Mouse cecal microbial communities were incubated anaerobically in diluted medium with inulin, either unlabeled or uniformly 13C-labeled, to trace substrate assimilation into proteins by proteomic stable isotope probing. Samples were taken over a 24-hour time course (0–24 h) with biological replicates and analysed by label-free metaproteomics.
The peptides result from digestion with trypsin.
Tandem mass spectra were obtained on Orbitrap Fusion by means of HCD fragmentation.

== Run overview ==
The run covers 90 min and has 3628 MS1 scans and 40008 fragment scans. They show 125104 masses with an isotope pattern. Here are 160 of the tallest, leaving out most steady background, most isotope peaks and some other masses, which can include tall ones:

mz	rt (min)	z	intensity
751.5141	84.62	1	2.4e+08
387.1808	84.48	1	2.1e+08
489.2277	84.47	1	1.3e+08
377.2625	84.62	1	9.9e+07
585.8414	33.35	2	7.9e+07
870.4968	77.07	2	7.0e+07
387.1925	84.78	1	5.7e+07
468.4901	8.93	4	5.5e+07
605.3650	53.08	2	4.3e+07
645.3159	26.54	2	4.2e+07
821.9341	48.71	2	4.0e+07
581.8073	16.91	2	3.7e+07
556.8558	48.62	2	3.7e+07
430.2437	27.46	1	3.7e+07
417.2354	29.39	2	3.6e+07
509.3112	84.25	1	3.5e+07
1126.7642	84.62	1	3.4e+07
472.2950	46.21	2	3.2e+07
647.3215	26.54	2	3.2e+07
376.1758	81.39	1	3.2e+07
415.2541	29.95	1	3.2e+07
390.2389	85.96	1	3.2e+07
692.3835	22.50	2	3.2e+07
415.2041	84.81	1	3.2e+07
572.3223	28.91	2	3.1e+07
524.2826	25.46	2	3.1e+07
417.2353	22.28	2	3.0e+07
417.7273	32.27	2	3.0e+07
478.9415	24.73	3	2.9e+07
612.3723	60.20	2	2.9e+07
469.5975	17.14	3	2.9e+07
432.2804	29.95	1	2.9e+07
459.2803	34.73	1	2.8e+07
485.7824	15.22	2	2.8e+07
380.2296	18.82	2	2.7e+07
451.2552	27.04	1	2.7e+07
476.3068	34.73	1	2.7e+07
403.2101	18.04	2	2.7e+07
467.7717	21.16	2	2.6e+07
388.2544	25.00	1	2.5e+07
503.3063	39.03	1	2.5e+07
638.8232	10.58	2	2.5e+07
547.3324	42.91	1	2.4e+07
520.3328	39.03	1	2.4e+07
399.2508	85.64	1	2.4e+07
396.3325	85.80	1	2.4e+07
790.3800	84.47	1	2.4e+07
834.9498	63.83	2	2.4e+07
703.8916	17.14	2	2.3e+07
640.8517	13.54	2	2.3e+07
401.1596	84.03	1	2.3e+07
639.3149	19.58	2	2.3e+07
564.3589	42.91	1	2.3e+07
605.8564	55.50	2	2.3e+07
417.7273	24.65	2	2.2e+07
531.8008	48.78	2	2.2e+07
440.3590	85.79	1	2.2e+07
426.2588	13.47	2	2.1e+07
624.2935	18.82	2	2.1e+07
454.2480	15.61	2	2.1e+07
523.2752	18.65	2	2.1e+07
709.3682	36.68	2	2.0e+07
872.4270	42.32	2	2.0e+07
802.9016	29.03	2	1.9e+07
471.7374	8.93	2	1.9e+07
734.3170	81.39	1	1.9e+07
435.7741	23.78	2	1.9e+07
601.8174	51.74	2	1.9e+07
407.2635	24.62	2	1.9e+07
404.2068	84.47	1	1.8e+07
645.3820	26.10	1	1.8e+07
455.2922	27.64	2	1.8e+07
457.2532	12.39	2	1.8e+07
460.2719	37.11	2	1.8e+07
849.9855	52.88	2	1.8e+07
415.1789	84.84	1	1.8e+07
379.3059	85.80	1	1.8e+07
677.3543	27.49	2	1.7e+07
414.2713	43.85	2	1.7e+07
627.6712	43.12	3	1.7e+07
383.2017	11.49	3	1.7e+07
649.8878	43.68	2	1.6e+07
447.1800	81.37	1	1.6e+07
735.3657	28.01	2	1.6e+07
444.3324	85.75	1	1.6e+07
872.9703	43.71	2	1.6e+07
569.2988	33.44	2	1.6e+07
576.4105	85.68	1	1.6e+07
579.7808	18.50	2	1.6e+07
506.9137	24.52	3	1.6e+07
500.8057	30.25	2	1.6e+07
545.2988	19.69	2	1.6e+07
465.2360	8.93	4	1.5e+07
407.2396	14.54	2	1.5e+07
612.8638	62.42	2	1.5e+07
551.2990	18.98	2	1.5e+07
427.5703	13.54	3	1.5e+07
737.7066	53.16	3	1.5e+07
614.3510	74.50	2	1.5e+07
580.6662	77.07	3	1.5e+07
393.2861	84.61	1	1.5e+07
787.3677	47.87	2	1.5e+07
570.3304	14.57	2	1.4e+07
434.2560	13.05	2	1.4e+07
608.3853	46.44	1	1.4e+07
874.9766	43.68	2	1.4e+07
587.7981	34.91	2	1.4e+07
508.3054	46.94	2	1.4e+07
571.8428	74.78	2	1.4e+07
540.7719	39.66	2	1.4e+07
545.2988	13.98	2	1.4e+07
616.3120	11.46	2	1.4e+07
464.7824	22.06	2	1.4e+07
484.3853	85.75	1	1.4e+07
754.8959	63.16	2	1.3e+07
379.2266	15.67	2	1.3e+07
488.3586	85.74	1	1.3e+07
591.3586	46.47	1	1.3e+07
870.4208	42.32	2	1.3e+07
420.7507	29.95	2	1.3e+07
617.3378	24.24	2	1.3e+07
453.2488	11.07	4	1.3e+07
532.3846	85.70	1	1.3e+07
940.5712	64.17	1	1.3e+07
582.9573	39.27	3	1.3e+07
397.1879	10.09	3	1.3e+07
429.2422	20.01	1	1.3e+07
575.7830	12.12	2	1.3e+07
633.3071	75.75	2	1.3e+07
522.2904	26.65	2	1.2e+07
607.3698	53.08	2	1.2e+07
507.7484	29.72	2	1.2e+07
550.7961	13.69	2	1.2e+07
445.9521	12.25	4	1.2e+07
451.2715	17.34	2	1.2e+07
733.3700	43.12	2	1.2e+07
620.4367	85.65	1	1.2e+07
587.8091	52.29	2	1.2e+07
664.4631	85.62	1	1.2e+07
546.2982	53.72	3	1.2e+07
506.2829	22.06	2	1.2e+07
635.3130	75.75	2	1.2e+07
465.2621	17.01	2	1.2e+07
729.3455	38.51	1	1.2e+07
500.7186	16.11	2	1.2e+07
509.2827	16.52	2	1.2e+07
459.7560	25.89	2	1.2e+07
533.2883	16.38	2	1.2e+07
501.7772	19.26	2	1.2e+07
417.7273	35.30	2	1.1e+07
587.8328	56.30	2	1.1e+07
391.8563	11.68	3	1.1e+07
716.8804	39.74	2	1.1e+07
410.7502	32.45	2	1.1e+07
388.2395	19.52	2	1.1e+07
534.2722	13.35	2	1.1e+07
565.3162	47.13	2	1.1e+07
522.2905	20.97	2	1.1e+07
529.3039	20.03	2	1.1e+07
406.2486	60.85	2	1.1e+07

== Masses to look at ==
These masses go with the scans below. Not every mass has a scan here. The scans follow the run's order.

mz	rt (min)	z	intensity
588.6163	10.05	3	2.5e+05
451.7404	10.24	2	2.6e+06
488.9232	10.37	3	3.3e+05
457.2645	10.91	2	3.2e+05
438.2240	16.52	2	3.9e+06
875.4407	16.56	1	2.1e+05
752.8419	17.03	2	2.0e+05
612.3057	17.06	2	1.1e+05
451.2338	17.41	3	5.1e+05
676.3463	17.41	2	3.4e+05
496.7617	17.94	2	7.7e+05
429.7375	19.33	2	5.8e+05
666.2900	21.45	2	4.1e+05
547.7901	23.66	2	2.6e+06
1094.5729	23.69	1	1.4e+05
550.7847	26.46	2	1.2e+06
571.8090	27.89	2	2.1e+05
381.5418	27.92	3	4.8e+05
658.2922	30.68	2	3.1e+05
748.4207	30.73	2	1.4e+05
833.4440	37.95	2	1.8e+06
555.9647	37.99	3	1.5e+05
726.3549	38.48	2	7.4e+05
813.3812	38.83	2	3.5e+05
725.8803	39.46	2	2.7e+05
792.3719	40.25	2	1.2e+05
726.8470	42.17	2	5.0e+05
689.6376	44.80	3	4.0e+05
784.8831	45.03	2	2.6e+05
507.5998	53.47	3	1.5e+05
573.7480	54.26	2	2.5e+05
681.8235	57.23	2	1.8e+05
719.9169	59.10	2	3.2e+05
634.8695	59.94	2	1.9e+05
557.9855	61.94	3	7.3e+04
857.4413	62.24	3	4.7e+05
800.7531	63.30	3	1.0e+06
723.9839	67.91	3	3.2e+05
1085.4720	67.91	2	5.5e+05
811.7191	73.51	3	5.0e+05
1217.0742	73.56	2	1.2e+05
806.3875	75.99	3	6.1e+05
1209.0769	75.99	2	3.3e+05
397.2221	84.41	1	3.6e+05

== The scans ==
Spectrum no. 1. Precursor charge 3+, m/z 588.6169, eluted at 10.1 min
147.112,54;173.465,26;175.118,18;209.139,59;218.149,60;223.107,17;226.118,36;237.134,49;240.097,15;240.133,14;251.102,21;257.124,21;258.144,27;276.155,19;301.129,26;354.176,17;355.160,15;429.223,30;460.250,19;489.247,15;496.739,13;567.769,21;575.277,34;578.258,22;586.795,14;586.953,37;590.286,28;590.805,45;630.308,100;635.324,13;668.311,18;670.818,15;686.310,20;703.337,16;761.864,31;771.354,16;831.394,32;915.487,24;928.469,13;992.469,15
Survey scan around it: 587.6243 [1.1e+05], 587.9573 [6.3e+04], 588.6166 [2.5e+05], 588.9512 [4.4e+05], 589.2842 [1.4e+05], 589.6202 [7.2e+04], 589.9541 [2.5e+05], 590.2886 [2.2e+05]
Proposed peptide: KYHPDLNHEPGAEEK (prob. 0.90)
Labelled peaks: 630.308 -> y6; 147.112 -> y1; 226.118 -> PGA internal; 429.223 -> b3; 258.144 -> y2-H2O; 567.769 -> b9^2; 276.155 -> y2; 668.311 -> y12^2; 355.160 -> EPGA internal

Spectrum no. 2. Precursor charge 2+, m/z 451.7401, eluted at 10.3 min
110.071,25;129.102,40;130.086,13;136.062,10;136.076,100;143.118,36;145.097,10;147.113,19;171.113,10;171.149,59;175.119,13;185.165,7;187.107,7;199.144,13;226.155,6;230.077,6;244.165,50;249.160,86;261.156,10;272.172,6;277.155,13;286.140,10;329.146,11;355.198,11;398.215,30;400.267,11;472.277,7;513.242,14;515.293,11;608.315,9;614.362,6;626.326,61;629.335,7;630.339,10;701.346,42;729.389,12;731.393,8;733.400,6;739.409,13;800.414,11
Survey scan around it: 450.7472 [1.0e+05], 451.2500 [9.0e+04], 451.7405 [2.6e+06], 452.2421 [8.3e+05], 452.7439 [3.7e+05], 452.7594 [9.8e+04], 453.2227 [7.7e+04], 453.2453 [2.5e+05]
Proposed peptide: YIIDHGGK (prob. 0.95)
Labelled peaks: 136.076 -> immonium Y; 249.160 -> a2; 626.326 -> y6; 129.102 -> y1-H2O; 398.215 -> y4; 110.071 -> immonium H; 147.113 -> y1; 513.242 -> y5; 277.155 -> b2; 739.409 -> y7; 130.086 -> y1-NH3; 261.156 -> y3; 608.315 -> y6-H2O; 187.107 -> y2-NH3

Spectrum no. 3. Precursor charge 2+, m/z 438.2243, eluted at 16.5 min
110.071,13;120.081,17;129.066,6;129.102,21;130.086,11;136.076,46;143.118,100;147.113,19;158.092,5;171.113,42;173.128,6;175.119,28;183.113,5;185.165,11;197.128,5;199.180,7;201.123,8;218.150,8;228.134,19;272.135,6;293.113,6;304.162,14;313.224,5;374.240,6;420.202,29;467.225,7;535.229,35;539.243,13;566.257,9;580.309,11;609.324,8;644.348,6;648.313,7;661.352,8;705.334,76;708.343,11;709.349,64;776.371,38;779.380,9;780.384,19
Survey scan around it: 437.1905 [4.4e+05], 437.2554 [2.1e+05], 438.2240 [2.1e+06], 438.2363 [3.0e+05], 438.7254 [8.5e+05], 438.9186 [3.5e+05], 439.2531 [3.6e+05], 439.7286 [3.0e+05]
Proposed peptide: VAGIDMNR (prob. 0.99)
Labelled peaks: 143.118 -> a2; 705.334 -> y6; 171.113 -> b2; 776.371 -> y7; 535.229 -> y4; 420.202 -> y3; 175.119 -> y1; 228.134 -> b3; 648.313 -> y5; 129.066 -> AG internal; 272.135 -> y2-NH3; 158.092 -> y1-NH3

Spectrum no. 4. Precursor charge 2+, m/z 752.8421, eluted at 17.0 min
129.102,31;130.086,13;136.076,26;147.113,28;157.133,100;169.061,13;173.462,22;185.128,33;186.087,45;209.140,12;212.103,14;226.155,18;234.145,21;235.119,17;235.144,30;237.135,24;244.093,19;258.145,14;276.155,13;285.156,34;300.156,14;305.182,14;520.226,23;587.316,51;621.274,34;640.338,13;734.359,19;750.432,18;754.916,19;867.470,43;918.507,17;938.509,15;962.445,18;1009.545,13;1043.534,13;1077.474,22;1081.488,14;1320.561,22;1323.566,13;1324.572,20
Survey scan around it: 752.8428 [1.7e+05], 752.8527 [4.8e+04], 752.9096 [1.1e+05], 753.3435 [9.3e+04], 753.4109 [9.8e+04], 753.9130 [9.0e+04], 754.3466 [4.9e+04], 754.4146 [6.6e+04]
Proposed peptide: AIDQDNNLTDEEK (prob. 0.99)
Labelled peaks: 157.133 -> a2; 621.274 -> y5; 185.128 -> b2; 129.102 -> y1-H2O; 147.113 -> y1; 520.226 -> y4; 1077.474 -> y9; 1320.561 -> y11; 734.359 -> y6; 962.445 -> y8; 258.145 -> y2-H2O; 300.156 -> b3; 130.086 -> y1-NH3; 276.155 -> y2
Probably mixed in: KPHVLDIDPNAASK [z=2] - 226.155 -> b2; 234.145 -> y2; 305.182 -> y3; 587.316 -> y6; 918.507 -> b8; 1043.534 -> y10

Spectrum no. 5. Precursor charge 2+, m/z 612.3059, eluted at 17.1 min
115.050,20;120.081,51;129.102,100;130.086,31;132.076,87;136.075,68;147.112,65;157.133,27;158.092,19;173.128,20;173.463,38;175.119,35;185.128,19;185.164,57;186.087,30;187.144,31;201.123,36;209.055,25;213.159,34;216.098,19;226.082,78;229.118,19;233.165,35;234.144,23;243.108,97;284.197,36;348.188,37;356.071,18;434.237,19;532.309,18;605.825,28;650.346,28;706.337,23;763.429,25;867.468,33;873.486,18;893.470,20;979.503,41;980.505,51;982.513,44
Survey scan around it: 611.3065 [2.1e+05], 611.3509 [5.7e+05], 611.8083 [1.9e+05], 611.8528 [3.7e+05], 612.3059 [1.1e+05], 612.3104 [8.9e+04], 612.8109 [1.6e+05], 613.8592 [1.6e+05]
Proposed peptide: KADAWAAEYAK (prob. 0.50)
Labelled peaks: 129.102 -> y1-H2O; 136.075 -> immonium Y; 147.112 -> y1; 201.123 -> y2-NH3; 130.086 -> y1-NH3

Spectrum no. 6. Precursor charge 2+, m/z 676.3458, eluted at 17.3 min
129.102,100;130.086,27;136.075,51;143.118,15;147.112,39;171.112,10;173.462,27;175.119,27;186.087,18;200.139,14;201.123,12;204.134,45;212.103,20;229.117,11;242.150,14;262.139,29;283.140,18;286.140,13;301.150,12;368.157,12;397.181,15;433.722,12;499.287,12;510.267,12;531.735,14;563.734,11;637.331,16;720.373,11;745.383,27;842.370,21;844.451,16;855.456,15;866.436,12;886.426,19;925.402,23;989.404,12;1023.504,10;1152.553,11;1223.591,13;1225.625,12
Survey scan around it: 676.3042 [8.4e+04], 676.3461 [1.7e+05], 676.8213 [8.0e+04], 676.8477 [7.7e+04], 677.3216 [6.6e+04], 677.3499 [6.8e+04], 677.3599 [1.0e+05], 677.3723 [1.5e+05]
Proposed peptide: KAEGTDIGNYVGK (prob. 0.99)
Labelled peaks: 129.102 -> y1-H2O; 136.075 -> immonium Y; 204.134 -> y2; 147.112 -> y1; 130.086 -> y1-NH3; 886.426 -> b9; 637.331 -> y6; 200.139 -> b2; 1223.591 -> y12; 286.140 -> DIG internal; 1152.553 -> y11; 1023.504 -> y10

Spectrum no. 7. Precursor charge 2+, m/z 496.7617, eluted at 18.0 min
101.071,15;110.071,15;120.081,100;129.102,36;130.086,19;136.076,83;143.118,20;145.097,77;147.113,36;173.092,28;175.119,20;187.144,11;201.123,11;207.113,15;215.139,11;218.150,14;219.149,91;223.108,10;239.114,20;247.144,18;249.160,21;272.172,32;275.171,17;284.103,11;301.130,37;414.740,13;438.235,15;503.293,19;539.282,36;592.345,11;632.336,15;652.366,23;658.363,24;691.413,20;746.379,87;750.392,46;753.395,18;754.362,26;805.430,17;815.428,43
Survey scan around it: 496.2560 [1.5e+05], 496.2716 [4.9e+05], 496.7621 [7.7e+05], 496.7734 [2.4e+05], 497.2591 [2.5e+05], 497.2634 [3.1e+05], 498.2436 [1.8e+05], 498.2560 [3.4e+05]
Proposed peptide: FVNELNTR (prob. 0.98)
Labelled peaks: 120.081 -> immonium F; 219.149 -> a2; 746.379 -> y6; 175.119 -> y1; 503.293 -> y4; 247.144 -> b2; 632.336 -> y5

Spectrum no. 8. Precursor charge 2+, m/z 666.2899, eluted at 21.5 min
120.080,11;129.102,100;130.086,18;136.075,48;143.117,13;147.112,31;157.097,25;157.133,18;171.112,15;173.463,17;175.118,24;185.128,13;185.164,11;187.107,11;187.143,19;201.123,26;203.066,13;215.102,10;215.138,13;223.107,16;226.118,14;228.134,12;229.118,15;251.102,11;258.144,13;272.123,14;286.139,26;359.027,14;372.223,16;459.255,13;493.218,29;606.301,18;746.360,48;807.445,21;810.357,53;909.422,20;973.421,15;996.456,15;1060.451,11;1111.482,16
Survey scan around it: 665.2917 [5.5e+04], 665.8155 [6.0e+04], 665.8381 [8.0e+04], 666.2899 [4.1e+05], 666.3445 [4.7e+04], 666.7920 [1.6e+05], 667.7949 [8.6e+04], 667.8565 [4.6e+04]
Proposed peptide: GVDSYGM[Oxidation]IC[Carbamidomethyl]SAR (prob. 0.99)
Labelled peaks: 129.102 -> a2; 810.357 -> y7; 746.360 -> y7-CH4SO; 136.075 -> immonium Y; 493.218 -> y4; 157.097 -> b2; 175.118 -> y1; 909.422 -> y8-CH4SO; 606.301 -> y5; 1111.482 -> y10-CH4SO; 973.421 -> y8; 996.456 -> y9-CH4SO; 272.123 -> b3; 1060.451 -> y9

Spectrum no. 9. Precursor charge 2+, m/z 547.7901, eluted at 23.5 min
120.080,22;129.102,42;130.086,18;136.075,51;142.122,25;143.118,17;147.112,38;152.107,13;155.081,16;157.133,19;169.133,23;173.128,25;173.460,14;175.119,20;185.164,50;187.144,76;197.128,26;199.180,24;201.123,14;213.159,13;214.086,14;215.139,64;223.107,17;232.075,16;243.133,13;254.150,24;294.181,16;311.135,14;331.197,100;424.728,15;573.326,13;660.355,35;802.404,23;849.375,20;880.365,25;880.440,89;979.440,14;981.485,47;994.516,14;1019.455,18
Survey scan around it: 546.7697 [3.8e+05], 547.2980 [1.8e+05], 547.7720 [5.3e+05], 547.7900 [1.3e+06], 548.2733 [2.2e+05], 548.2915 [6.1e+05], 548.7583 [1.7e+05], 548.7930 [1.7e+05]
Proposed peptide: LTGYSLEPSK (prob. 0.99)
Labelled peaks: 331.197 -> y3; 880.440 -> y8; 187.144 -> a2; 215.139 -> b2; 136.075 -> immonium Y; 981.485 -> y9; 129.102 -> y1-H2O; 147.112 -> y1; 660.355 -> y6; 197.128 -> b2-H2O; 173.128 -> SL-CO internal; 254.150 -> b3-H2O; 130.086 -> y1-NH3; 201.123 -> SL internal; 573.326 -> y5; 243.133 -> LE internal

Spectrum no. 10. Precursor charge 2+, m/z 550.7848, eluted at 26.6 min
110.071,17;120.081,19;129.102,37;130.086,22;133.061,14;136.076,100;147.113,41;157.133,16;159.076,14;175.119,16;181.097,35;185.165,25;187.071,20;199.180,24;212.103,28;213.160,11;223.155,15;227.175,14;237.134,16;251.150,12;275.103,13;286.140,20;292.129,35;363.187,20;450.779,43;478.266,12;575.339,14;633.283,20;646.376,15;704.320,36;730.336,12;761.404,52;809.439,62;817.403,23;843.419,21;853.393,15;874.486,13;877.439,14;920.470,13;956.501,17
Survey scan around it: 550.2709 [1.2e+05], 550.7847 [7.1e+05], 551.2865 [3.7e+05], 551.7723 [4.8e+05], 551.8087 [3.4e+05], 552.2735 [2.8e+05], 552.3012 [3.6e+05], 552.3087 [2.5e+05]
Proposed peptide: YQYALVTDK (prob. 0.99)
Labelled peaks: 136.076 -> immonium Y; 809.439 -> y7; 147.113 -> y1; 129.102 -> y1-H2O; 292.129 -> b2; 130.086 -> y1-NH3; 363.187 -> y3; 646.376 -> y6; 575.339 -> y5; 920.470 -> y8-NH3; 275.103 -> b2-NH3

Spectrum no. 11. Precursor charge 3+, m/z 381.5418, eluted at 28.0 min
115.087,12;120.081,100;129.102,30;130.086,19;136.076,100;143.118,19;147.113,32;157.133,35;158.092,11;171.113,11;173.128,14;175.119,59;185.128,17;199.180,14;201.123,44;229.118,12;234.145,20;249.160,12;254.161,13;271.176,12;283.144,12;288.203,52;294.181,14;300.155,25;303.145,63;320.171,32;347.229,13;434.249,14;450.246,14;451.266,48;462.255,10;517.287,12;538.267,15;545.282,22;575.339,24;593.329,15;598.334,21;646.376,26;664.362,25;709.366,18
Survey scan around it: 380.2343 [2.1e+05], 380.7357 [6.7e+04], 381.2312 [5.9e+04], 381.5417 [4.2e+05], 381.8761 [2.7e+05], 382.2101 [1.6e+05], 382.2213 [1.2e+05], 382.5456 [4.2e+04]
Proposed peptide: YRPQFYIR (prob. 0.99)
Labelled peaks: 120.081 -> immonium F; 136.076 -> immonium Y; 303.145 -> b2-NH3; 175.119 -> y1; 288.203 -> y2; 451.266 -> y3; 320.171 -> b2; 545.282 -> b4; 598.334 -> y4; 709.366 -> y5-NH3; 254.161 -> RP internal; 271.176 -> y2-NH3; 517.287 -> a4; 158.092 -> y1-NH3

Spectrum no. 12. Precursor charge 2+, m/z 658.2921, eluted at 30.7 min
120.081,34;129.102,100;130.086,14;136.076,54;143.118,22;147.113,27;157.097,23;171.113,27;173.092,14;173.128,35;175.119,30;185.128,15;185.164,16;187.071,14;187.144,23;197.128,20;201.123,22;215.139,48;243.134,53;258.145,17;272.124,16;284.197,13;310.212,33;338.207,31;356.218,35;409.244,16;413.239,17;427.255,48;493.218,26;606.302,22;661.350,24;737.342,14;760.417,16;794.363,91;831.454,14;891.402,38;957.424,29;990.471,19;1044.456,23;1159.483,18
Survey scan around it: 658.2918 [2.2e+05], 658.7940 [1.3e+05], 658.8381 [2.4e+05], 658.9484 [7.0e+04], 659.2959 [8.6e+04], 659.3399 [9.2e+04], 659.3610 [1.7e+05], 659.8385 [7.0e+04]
Compared with scan 8, this peptide measures about 16.00 Da lighter. Recurring here: scan 8's b2, b3, y1, y4 and y5. Shifted by that mass: scan 8's y7 to 794.363, y8 to 957.424, y9 to 1044.456.
Proposed peptide: GVDSYGMIC[Carbamidomethyl]SAR (prob. 0.99)
Labelled peaks: 129.102 -> a2; 794.363 -> y7; 136.076 -> immonium Y; 175.119 -> y1; 957.424 -> y8; 493.218 -> y4; 157.097 -> b2; 1044.456 -> y9; 606.302 -> y5; 1159.483 -> y10; 272.124 -> b3; 737.342 -> y6

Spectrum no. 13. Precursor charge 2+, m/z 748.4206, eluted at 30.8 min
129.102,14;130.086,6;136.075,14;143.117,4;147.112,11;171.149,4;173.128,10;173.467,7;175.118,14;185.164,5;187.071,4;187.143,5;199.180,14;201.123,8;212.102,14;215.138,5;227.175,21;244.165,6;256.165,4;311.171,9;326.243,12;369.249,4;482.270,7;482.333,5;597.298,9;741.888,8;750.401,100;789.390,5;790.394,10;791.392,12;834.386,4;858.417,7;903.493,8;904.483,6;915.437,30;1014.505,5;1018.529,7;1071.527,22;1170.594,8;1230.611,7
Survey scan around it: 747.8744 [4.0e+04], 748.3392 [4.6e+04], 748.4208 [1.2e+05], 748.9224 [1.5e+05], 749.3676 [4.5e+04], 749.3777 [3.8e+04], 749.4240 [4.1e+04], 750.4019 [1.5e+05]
Proposed peptide: IIVVGVGGGGNNAVNR (prob. 0.90)
Labelled peaks: 915.437 -> y10; 1071.527 -> y12; 227.175 -> b2; 199.180 -> a2; 175.118 -> y1; 326.243 -> b3; 1170.594 -> y13; 858.417 -> y9; 1014.505 -> y11; 482.333 -> b5; 369.249 -> IVVG internal; 256.165 -> VVG internal

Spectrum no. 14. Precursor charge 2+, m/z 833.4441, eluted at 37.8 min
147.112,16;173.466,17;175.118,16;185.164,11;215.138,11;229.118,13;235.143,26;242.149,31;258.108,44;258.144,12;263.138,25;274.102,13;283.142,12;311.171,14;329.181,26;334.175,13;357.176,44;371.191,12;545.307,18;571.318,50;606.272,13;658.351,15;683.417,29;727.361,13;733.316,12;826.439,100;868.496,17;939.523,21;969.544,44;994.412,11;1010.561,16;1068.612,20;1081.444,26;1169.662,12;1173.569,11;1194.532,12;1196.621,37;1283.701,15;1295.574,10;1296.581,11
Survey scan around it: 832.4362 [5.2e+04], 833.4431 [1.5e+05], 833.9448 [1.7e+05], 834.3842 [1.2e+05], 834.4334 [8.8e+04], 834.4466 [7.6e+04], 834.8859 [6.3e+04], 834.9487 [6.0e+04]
Proposed peptide: AGEVIGQ[Deamidated]ALPASPGAAAGK (prob. 0.98)
Labelled peaks: 826.439 -> y10; 571.318 -> y7; 357.176 -> b4; 258.108 -> b3; 1196.621 -> y14; 329.181 -> y4-NH3; 939.523 -> y11; 147.112 -> y1; 1010.561 -> y12; 658.351 -> y8; 727.361 -> b8; 229.118 -> EV internal; 371.191 -> IGQ[Deamidated]A internal; 258.144 -> y3-NH3

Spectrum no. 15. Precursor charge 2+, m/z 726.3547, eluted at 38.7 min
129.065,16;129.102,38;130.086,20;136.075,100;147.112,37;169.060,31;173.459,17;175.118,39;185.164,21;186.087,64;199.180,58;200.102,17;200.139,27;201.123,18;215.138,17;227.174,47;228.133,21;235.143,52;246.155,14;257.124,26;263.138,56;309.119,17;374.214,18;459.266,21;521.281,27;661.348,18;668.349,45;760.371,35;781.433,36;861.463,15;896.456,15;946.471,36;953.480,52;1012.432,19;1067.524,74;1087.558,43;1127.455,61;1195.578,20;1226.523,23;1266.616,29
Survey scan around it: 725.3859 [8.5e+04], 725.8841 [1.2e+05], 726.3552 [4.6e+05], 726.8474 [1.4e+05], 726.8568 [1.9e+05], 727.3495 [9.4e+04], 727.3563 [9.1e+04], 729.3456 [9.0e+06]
Proposed peptide: GQAQNGDIFFQAR (prob. 0.99)
Labelled peaks: 1067.524 -> y9; 186.087 -> b2; 953.480 -> y8; 668.349 -> y5; 175.118 -> y1; 781.433 -> y6; 169.060 -> b2-NH3; 1266.616 -> y11; 521.281 -> y4; 257.124 -> b3; 1195.578 -> y10; 374.214 -> y3; 896.456 -> y7; 246.155 -> y2

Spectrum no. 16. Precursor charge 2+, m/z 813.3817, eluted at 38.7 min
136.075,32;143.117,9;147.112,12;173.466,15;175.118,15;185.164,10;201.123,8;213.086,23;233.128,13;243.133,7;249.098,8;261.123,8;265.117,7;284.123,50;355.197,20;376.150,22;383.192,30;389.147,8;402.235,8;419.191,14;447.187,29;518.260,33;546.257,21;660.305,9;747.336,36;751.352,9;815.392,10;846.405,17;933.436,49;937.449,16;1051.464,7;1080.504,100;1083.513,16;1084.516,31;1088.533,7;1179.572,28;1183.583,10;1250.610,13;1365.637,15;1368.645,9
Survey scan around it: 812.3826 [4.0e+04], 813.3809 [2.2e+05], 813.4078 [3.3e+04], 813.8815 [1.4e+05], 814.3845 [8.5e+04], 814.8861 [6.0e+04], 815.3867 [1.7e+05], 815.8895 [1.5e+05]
Proposed peptide: YPDAVFSVSNGENAR (prob. 0.99)
Labelled peaks: 1080.504 -> b10; 284.123 -> PDA internal; 933.436 -> y9; 747.336 -> y7; 518.260 -> a5; 136.075 -> immonium Y; 383.192 -> PDAV internal; 447.187 -> b4; 1179.572 -> y11; 213.086 -> PD internal; 376.150 -> b3; 546.257 -> b5; 846.405 -> y8; 175.118 -> y1; 1365.637 -> y13; 419.191 -> a4; 1250.610 -> y12; 233.128 -> a2; 660.305 -> y6; 261.123 -> b2

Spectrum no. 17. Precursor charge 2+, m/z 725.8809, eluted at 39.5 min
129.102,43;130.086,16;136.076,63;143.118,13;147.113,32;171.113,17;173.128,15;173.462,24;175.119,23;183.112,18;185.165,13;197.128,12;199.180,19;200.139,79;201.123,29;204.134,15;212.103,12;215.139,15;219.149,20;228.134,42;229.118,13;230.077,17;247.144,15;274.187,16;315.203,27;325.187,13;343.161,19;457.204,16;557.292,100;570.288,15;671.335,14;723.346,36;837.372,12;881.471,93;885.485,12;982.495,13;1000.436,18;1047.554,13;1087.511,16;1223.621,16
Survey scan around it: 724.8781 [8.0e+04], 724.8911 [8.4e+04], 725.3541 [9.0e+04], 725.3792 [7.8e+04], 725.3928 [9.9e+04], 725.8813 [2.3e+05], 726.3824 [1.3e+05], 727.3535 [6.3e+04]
Proposed peptide: NIDNIPLNPPSEK (prob. 0.99)
Labelled peaks: 557.292 -> y5; 881.471 -> y8; 200.139 -> a2; 129.102 -> y1-H2O; 228.134 -> b2; 147.113 -> y1; 201.123 -> ID-CO internal; 343.161 -> b3; 230.077 -> DN internal; 1223.621 -> y11; 130.086 -> y1-NH3; 457.204 -> b4; 570.288 -> b5; 671.335 -> y6; 325.187 -> NIP internal; 229.118 -> ID internal; 212.103 -> NP internal

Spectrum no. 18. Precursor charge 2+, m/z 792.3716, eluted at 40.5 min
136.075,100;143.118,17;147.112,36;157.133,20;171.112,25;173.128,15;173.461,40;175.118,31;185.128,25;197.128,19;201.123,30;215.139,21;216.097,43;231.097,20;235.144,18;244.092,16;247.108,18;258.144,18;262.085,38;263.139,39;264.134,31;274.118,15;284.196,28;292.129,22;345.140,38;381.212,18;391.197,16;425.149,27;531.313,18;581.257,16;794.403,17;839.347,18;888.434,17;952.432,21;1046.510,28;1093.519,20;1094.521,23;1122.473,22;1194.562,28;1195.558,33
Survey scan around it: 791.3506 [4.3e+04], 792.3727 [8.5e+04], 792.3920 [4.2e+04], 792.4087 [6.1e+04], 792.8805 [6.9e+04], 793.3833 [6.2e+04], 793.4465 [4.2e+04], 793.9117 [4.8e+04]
Proposed peptide: M[Oxidation]NYLNENIDSLNK (prob. 0.90)
Labelled peaks: 136.075 -> immonium Y; 262.085 -> b2; 147.112 -> y1; 1046.510 -> y9; 425.149 -> b3; 391.197 -> NYL internal

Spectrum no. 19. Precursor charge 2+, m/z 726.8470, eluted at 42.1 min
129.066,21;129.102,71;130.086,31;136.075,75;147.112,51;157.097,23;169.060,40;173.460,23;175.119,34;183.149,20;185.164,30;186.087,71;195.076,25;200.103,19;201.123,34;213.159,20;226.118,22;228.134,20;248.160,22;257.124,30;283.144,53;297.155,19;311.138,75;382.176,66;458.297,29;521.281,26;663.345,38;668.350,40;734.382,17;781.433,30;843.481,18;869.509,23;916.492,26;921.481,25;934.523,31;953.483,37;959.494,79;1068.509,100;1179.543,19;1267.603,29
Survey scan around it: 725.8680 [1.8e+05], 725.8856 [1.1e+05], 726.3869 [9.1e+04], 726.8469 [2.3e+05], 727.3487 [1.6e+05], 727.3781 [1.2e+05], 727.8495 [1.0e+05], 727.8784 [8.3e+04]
Relative to scan 15, the neutral mass is about 0.98 Da heavier. The peaks in common include scan 15's b2, b3, y1, y4, y5, y6 and y8. Moved by the same mass: that scan's y9 to 1068.509, y11 to 1267.603.
Proposed peptide: GQAQN[Deamidated]GDIFFQAR (prob. 0.99)
Labelled peaks: 1068.509 -> y9; 186.087 -> b2; 169.060 -> b2-NH3; 668.350 -> y5; 953.483 -> y8; 175.119 -> y1; 781.433 -> y6; 257.124 -> b3; 1267.603 -> y11; 521.281 -> y4; 1179.543 -> y10-NH3

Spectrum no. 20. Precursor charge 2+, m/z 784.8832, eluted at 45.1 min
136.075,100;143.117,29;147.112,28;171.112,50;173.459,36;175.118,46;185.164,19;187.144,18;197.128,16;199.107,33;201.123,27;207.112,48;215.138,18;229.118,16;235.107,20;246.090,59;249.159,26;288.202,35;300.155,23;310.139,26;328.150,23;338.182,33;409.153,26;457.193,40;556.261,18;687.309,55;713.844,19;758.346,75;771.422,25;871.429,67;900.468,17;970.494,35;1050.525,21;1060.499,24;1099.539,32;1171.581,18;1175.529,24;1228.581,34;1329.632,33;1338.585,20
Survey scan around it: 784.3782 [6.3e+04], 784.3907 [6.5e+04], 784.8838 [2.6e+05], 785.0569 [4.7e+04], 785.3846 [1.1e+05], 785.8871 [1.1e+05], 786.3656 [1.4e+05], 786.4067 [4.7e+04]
Proposed peptide: no reliable match

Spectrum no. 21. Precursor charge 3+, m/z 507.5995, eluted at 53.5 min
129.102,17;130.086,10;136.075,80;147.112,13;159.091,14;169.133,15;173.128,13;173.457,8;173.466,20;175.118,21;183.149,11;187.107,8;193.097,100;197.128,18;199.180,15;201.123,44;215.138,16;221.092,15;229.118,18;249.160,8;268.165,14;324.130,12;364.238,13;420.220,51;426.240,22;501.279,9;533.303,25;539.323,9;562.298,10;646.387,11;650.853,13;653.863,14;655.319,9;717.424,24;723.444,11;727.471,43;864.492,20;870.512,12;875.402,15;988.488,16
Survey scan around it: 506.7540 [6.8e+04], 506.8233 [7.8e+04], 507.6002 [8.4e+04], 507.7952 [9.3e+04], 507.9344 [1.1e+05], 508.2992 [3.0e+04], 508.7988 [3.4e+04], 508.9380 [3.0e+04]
Proposed peptide: GYLADHFALLGTSR (prob. 0.99)
Labelled peaks: 193.097 -> a2; 136.075 -> immonium Y; 420.220 -> y4; 533.303 -> y5; 717.424 -> y7; 175.118 -> y1; 864.492 -> y8; 988.488 -> b9; 875.402 -> b8; 221.092 -> b2; 650.853 -> y12^2; 324.130 -> ADH internal; 646.387 -> y6; 501.279 -> y9^2

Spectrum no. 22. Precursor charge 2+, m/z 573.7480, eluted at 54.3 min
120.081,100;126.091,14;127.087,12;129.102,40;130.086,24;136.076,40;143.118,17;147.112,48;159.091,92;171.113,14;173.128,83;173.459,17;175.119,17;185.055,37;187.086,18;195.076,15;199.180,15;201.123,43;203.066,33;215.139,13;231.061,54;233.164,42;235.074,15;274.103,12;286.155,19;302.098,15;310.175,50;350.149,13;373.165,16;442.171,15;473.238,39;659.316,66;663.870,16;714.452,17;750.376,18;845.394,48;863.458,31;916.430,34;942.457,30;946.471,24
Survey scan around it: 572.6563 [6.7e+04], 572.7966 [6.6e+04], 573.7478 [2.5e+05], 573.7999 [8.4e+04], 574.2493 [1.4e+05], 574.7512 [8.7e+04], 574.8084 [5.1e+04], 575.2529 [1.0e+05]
Proposed peptide: DDAWWYYK (prob. 0.99)
Labelled peaks: 159.091 -> immonium W; 659.316 -> y4; 231.061 -> b2; 310.175 -> y2; 845.394 -> y5; 147.112 -> y1; 129.102 -> y1-H2O; 136.076 -> immonium Y; 473.238 -> y3; 916.430 -> y6; 203.066 -> a2; 130.086 -> y1-NH3; 373.165 -> WW internal; 302.098 -> b3; 350.149 -> WY internal; 274.103 -> a3

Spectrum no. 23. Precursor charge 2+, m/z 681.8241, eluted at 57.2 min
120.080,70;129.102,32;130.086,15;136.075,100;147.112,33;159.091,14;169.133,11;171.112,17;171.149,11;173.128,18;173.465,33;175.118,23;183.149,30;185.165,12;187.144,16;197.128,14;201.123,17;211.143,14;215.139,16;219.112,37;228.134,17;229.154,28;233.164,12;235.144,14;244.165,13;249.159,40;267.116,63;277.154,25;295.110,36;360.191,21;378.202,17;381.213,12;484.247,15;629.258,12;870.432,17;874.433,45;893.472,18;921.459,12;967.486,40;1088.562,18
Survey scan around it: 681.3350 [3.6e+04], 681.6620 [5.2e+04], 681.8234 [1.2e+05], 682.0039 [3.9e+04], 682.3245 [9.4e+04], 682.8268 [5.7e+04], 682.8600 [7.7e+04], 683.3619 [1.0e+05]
Proposed peptide: YMTPGGIFDAYK (prob. 0.90)
Labelled peaks: 136.075 -> immonium Y; 120.080 -> immonium F; 267.116 -> a2; 967.486 -> y9; 295.110 -> b2; 147.112 -> y1; 129.102 -> y1-H2O; 228.134 -> GGI internal; 870.432 -> y8; 484.247 -> y9^2; 130.086 -> y1-NH3; 381.213 -> y3

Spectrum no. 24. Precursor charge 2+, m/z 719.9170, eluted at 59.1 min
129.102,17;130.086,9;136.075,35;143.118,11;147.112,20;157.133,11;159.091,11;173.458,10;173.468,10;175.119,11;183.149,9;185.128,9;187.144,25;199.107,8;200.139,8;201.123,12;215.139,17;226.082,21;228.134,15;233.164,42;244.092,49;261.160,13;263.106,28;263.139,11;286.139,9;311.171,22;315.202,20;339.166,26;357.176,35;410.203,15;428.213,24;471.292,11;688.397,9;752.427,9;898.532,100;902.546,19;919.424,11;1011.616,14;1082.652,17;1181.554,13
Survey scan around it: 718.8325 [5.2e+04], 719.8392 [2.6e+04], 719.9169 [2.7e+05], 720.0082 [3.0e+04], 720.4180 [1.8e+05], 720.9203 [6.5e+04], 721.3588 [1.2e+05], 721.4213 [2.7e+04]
Proposed peptide: ENIALPLSLQNVK (prob. 0.99)
Labelled peaks: 898.532 -> y8; 244.092 -> b2; 357.176 -> b3; 339.166 -> b3-H2O; 428.213 -> b4; 226.082 -> b2-H2O; 147.112 -> y1; 129.102 -> y1-H2O; 1082.652 -> y10; 410.203 -> b4-H2O; 228.134 -> NI internal; 1011.616 -> y9; 201.123 -> LS internal; 157.133 -> IA-CO internal; 185.128 -> IA internal; 688.397 -> y6; 130.086 -> y1-NH3; 200.139 -> NI-CO internal

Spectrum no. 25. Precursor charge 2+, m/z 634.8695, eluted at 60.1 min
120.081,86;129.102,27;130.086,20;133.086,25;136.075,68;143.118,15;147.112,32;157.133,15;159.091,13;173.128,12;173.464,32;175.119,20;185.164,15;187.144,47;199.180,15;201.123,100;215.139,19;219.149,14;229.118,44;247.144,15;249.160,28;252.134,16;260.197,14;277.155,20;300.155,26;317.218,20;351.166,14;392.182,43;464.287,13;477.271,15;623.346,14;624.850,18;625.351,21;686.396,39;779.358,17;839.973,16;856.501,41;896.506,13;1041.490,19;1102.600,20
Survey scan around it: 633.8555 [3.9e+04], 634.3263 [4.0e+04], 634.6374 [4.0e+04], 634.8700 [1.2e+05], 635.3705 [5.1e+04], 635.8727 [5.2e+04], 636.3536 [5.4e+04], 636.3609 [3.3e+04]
Proposed peptide: GEILGLGGLVGAGR (prob. 0.90)
Labelled peaks: 856.501 -> y10; 686.396 -> y8; 300.155 -> b3; 175.119 -> y1

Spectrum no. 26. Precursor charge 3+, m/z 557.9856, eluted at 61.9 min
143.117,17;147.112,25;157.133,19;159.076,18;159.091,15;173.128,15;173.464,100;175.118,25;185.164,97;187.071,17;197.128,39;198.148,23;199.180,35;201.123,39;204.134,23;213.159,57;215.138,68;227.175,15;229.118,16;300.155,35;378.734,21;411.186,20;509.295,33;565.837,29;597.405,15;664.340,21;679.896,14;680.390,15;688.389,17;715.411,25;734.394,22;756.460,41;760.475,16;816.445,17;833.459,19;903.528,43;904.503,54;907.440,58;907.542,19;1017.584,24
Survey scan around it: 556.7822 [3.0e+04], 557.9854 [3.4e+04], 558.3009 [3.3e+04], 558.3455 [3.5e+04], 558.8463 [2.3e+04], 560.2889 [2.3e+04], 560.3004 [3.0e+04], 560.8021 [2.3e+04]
Proposed peptide: EIADLLLAVNRPYGK (prob. 0.99)
Labelled peaks: 215.138 -> a2; 904.503 -> y8; 300.155 -> IAD internal; 509.295 -> y9^2; 565.837 -> y10^2; 147.112 -> y1; 715.411 -> y13^2; 1017.584 -> y9; 204.134 -> y2; 734.394 -> y6; 411.186 -> b4-H2O; 833.459 -> y7; 679.896 -> y12^2

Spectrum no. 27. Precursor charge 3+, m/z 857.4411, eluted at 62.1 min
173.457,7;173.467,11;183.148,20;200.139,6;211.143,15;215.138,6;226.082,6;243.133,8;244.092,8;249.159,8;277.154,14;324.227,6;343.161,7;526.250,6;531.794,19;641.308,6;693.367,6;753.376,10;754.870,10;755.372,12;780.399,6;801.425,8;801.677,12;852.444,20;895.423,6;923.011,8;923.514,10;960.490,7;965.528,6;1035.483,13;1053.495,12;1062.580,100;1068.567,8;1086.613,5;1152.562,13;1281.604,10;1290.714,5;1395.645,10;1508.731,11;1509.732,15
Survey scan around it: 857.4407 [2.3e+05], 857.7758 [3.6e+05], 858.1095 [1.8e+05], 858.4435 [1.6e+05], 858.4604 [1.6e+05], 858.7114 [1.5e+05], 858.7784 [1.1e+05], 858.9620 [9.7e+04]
Proposed peptide: none found

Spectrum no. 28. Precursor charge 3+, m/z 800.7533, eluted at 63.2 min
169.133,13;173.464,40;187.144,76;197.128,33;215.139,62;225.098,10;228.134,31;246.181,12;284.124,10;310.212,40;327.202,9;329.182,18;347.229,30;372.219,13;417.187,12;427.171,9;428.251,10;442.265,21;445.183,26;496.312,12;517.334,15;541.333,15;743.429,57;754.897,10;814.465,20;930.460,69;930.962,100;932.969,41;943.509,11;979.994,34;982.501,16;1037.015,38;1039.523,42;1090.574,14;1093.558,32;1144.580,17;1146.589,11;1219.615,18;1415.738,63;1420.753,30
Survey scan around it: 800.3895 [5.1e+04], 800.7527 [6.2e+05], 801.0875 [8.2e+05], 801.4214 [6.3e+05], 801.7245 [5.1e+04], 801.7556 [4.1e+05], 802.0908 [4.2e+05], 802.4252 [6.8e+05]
Proposed peptide: LTLNVGYSHPVEFEAPEGITVK (prob. 0.99)
Labelled peaks: 930.962 -> y17^2 iso1; 187.144 -> a2; 930.460 -> y17^2; 1415.738 -> y13; 215.139 -> b2; 743.429 -> y7; 310.212 -> b3-H2O; 1037.015 -> y19^2; 979.994 -> y18^2; 197.128 -> b2-H2O; 1093.558 -> y20^2; 228.134 -> LN internal; 347.229 -> y3; 445.183 -> GYSH internal; 442.265 -> b4; 814.465 -> y8; 1219.615 -> y11; 329.182 -> TLN internal; 541.333 -> b5; 517.334 -> y5; 1090.574 -> y10; 372.219 -> y7^2; 246.181 -> y2; 943.509 -> y9; 284.124 -> PEG internal; 428.251 -> TLNV internal; 225.098 -> SH internal; 327.202 -> LNV internal

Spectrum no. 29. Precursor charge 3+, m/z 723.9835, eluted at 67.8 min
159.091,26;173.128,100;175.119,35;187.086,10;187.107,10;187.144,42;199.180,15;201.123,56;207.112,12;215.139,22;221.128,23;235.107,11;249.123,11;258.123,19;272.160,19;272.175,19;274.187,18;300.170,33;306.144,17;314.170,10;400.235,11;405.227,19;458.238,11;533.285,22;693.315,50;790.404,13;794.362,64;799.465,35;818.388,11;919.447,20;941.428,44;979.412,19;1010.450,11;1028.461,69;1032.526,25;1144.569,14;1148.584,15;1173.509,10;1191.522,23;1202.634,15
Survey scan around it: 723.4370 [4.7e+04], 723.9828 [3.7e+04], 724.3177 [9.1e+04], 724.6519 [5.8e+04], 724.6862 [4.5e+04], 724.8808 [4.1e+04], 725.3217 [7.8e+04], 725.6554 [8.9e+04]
Proposed peptide: TVAWYDNEYSFTC[Carbamidomethyl]QMVR (prob. 0.99)
Labelled peaks: 173.128 -> a2; 1028.461 -> y8; 794.362 -> y6; 201.123 -> b2; 693.315 -> y5; 941.428 -> y7; 175.119 -> y1; 159.091 -> immonium W; 1191.522 -> y9; 221.128 -> FT-CO internal; 533.285 -> y4; 272.160 -> b3; 979.412 -> b8; 258.123 -> AW internal; 405.227 -> y3; 274.187 -> y2; 207.112 -> SF-CO internal; 1010.450 -> y8-H2O; 458.238 -> b4; 249.123 -> FT internal; 235.107 -> SF internal; 1173.509 -> y9-H2O

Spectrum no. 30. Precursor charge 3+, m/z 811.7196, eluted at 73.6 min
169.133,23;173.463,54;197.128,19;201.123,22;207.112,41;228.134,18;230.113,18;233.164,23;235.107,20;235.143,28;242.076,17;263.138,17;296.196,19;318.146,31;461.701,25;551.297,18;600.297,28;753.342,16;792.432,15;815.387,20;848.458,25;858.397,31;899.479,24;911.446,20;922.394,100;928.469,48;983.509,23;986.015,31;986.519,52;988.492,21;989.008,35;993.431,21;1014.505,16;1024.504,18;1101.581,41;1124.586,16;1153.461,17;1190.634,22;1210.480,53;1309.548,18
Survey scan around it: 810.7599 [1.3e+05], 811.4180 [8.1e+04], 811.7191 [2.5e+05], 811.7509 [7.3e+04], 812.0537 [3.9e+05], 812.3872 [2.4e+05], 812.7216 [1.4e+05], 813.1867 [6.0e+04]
Proposed peptide: DSGLNISQLPVVGC[Carbamidomethyl]APEWM[Oxidation]SEK (prob. 0.90)
Labelled peaks: 922.394 -> y7; 1210.480 -> y10; 928.469 -> b9; 858.397 -> y7-CH4SO; 600.297 -> b6; 461.701 -> y7^2; 993.431 -> y8; 911.446 -> b9-NH3; 815.387 -> b8; 296.196 -> PVV internal; 1309.548 -> y11; 242.076 -> b3-H2O; 1153.461 -> y9; 753.342 -> y13^2; 1124.586 -> b11

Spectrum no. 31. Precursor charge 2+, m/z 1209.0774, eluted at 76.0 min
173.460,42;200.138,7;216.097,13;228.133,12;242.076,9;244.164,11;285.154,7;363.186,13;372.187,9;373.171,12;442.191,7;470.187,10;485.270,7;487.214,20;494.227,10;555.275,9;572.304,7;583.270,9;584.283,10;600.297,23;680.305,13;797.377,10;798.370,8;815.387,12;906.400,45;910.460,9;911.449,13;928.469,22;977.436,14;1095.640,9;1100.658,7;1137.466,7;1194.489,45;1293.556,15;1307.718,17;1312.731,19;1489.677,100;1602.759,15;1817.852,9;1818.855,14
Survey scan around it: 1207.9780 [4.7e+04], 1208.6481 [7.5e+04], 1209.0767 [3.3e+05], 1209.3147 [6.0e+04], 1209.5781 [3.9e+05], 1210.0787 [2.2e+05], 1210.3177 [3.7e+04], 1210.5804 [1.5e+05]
Relative to scan 30, this peptide measures about 16.00 Da lighter. The peaks in common include scan 30's b6, b8 and b9. Moved by the same mass: that scan's y7 to 906.400, y8 to 977.436, y9 to 1137.466, y10 to 1194.489, y11 to 1293.556.
Proposed peptide: DSGLNISQLPVVGC[Carbamidomethyl]APEWMSEK (prob. 0.99)
Labelled peaks: 1489.677 -> y13; 906.400 -> y7; 1194.489 -> y10; 600.297 -> b6; 928.469 -> b9; 487.214 -> b5; 1293.556 -> y11; 1602.759 -> y14; 1818.855 -> y16 iso1; 977.436 -> y8; 363.186 -> y3; 216.097 -> SQ internal; 680.305 -> y5; 911.449 -> b9-NH3; 228.133 -> LN internal; 815.387 -> b8; 373.171 -> b4; 470.187 -> b5-NH3; 494.227 -> y4; 584.283 -> PVVGC[Carbamidomethyl]A internal; 797.377 -> b8-H2O; 1817.852 -> y16; 583.270 -> b6-NH3; 242.076 -> b3-H2O; 372.187 -> SGLN internal; 910.460 -> b9-H2O; 285.154 -> GLN internal; 1137.466 -> y9; 200.138 -> LN-CO internal; 572.304 -> a6

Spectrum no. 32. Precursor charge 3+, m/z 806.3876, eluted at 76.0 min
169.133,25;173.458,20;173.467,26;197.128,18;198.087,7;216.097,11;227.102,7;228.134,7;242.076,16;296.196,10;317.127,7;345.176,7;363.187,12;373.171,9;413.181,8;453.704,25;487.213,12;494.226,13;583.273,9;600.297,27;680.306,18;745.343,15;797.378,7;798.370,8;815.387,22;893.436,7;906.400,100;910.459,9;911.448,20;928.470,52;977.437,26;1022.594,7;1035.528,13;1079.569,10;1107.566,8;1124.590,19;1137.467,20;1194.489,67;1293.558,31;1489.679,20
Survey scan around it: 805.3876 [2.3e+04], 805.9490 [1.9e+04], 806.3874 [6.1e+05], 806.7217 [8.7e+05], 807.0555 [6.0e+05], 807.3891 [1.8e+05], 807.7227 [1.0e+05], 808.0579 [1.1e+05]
The same neutral mass as scan 31, in a different charge state and at about the same time. Recurring here: that scan's y4, y5, y7, y8, y9, y10, y11 and y13.
Proposed peptide: DSGLNISQLPVVGC[Carbamidomethyl]APEWMSEK (prob. 0.99)
Labelled peaks: 906.400 -> y7; 1194.489 -> y10; 928.470 -> b9; 1293.558 -> y11; 600.297 -> b6; 977.437 -> y8; 169.133 -> PV-CO internal; 453.704 -> y7^2; 815.387 -> b8; 1137.467 -> y9; 911.448 -> b9-NH3; 1489.679 -> y13; 1124.590 -> b11; 197.128 -> PV internal; 680.306 -> y5; 242.076 -> b3-H2O; 745.343 -> y13^2; 494.226 -> y4; 363.187 -> y3; 487.213 -> b5; 216.097 -> SQ internal; 296.196 -> PVV internal; 910.459 -> b9-H2O; 373.171 -> b4; 583.273 -> b6-NH3; 413.181 -> PEW internal; 1107.566 -> b11-NH3; 227.102 -> PE internal; 228.134 -> LN internal; 317.127 -> VGC[Carbamidomethyl] internal; 345.176 -> y3-H2O; 797.378 -> b8-H2O; 198.087 -> SQ-H2O internal

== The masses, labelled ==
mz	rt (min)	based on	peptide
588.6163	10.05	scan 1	KYHPDLNHEPGAEEK
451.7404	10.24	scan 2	YIIDHGGK
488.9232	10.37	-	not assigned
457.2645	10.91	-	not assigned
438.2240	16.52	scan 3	VAGIDMNR
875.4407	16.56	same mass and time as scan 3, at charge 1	VAGIDMNR
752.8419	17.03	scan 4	AIDQDNNLTDEEK
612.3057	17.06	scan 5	KADAWAAEYAK (uncertain)
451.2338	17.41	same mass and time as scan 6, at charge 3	KAEGTDIGNYVGK
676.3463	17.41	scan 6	KAEGTDIGNYVGK
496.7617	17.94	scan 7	FVNELNTR
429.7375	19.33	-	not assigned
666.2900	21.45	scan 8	GVDSYGM[Oxidation]IC[Carbamidomethyl]SAR
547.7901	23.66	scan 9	LTGYSLEPSK
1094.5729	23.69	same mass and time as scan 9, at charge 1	LTGYSLEPSK
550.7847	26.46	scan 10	YQYALVTDK
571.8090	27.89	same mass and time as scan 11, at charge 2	YRPQFYIR
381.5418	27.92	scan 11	YRPQFYIR
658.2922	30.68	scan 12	GVDSYGMIC[Carbamidomethyl]SAR
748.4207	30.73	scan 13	IIVVGVGGGGNNAVNR
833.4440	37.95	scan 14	AGEVIGQ[Deamidated]ALPASPGAAAGK
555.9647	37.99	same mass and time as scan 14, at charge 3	AGEVIGQ[Deamidated]ALPASPGAAAGK
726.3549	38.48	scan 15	GQAQNGDIFFQAR
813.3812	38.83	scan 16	YPDAVFSVSNGENAR
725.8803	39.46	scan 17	NIDNIPLNPPSEK
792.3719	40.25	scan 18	M[Oxidation]NYLNENIDSLNK
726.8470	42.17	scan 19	GQAQN[Deamidated]GDIFFQAR
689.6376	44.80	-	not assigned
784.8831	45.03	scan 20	not assigned
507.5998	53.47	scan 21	GYLADHFALLGTSR
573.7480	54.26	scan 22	DDAWWYYK
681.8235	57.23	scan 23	YMTPGGIFDAYK
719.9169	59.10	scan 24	ENIALPLSLQNVK
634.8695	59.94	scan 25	GEILGLGGLVGAGR
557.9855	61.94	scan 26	EIADLLLAVNRPYGK
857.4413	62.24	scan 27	not assigned
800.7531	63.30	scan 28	LTLNVGYSHPVEFEAPEGITVK
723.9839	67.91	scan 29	TVAWYDNEYSFTC[Carbamidomethyl]QMVR
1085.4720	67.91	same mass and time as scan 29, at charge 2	TVAWYDNEYSFTC[Carbamidomethyl]QMVR
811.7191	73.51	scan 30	DSGLNISQLPVVGC[Carbamidomethyl]APEWM[Oxidation]SEK
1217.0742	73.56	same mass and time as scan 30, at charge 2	DSGLNISQLPVVGC[Carbamidomethyl]APEWM[Oxidation]SEK
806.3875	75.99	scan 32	DSGLNISQLPVVGC[Carbamidomethyl]APEWMSEK
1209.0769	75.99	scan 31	DSGLNISQLPVVGC[Carbamidomethyl]APEWMSEK
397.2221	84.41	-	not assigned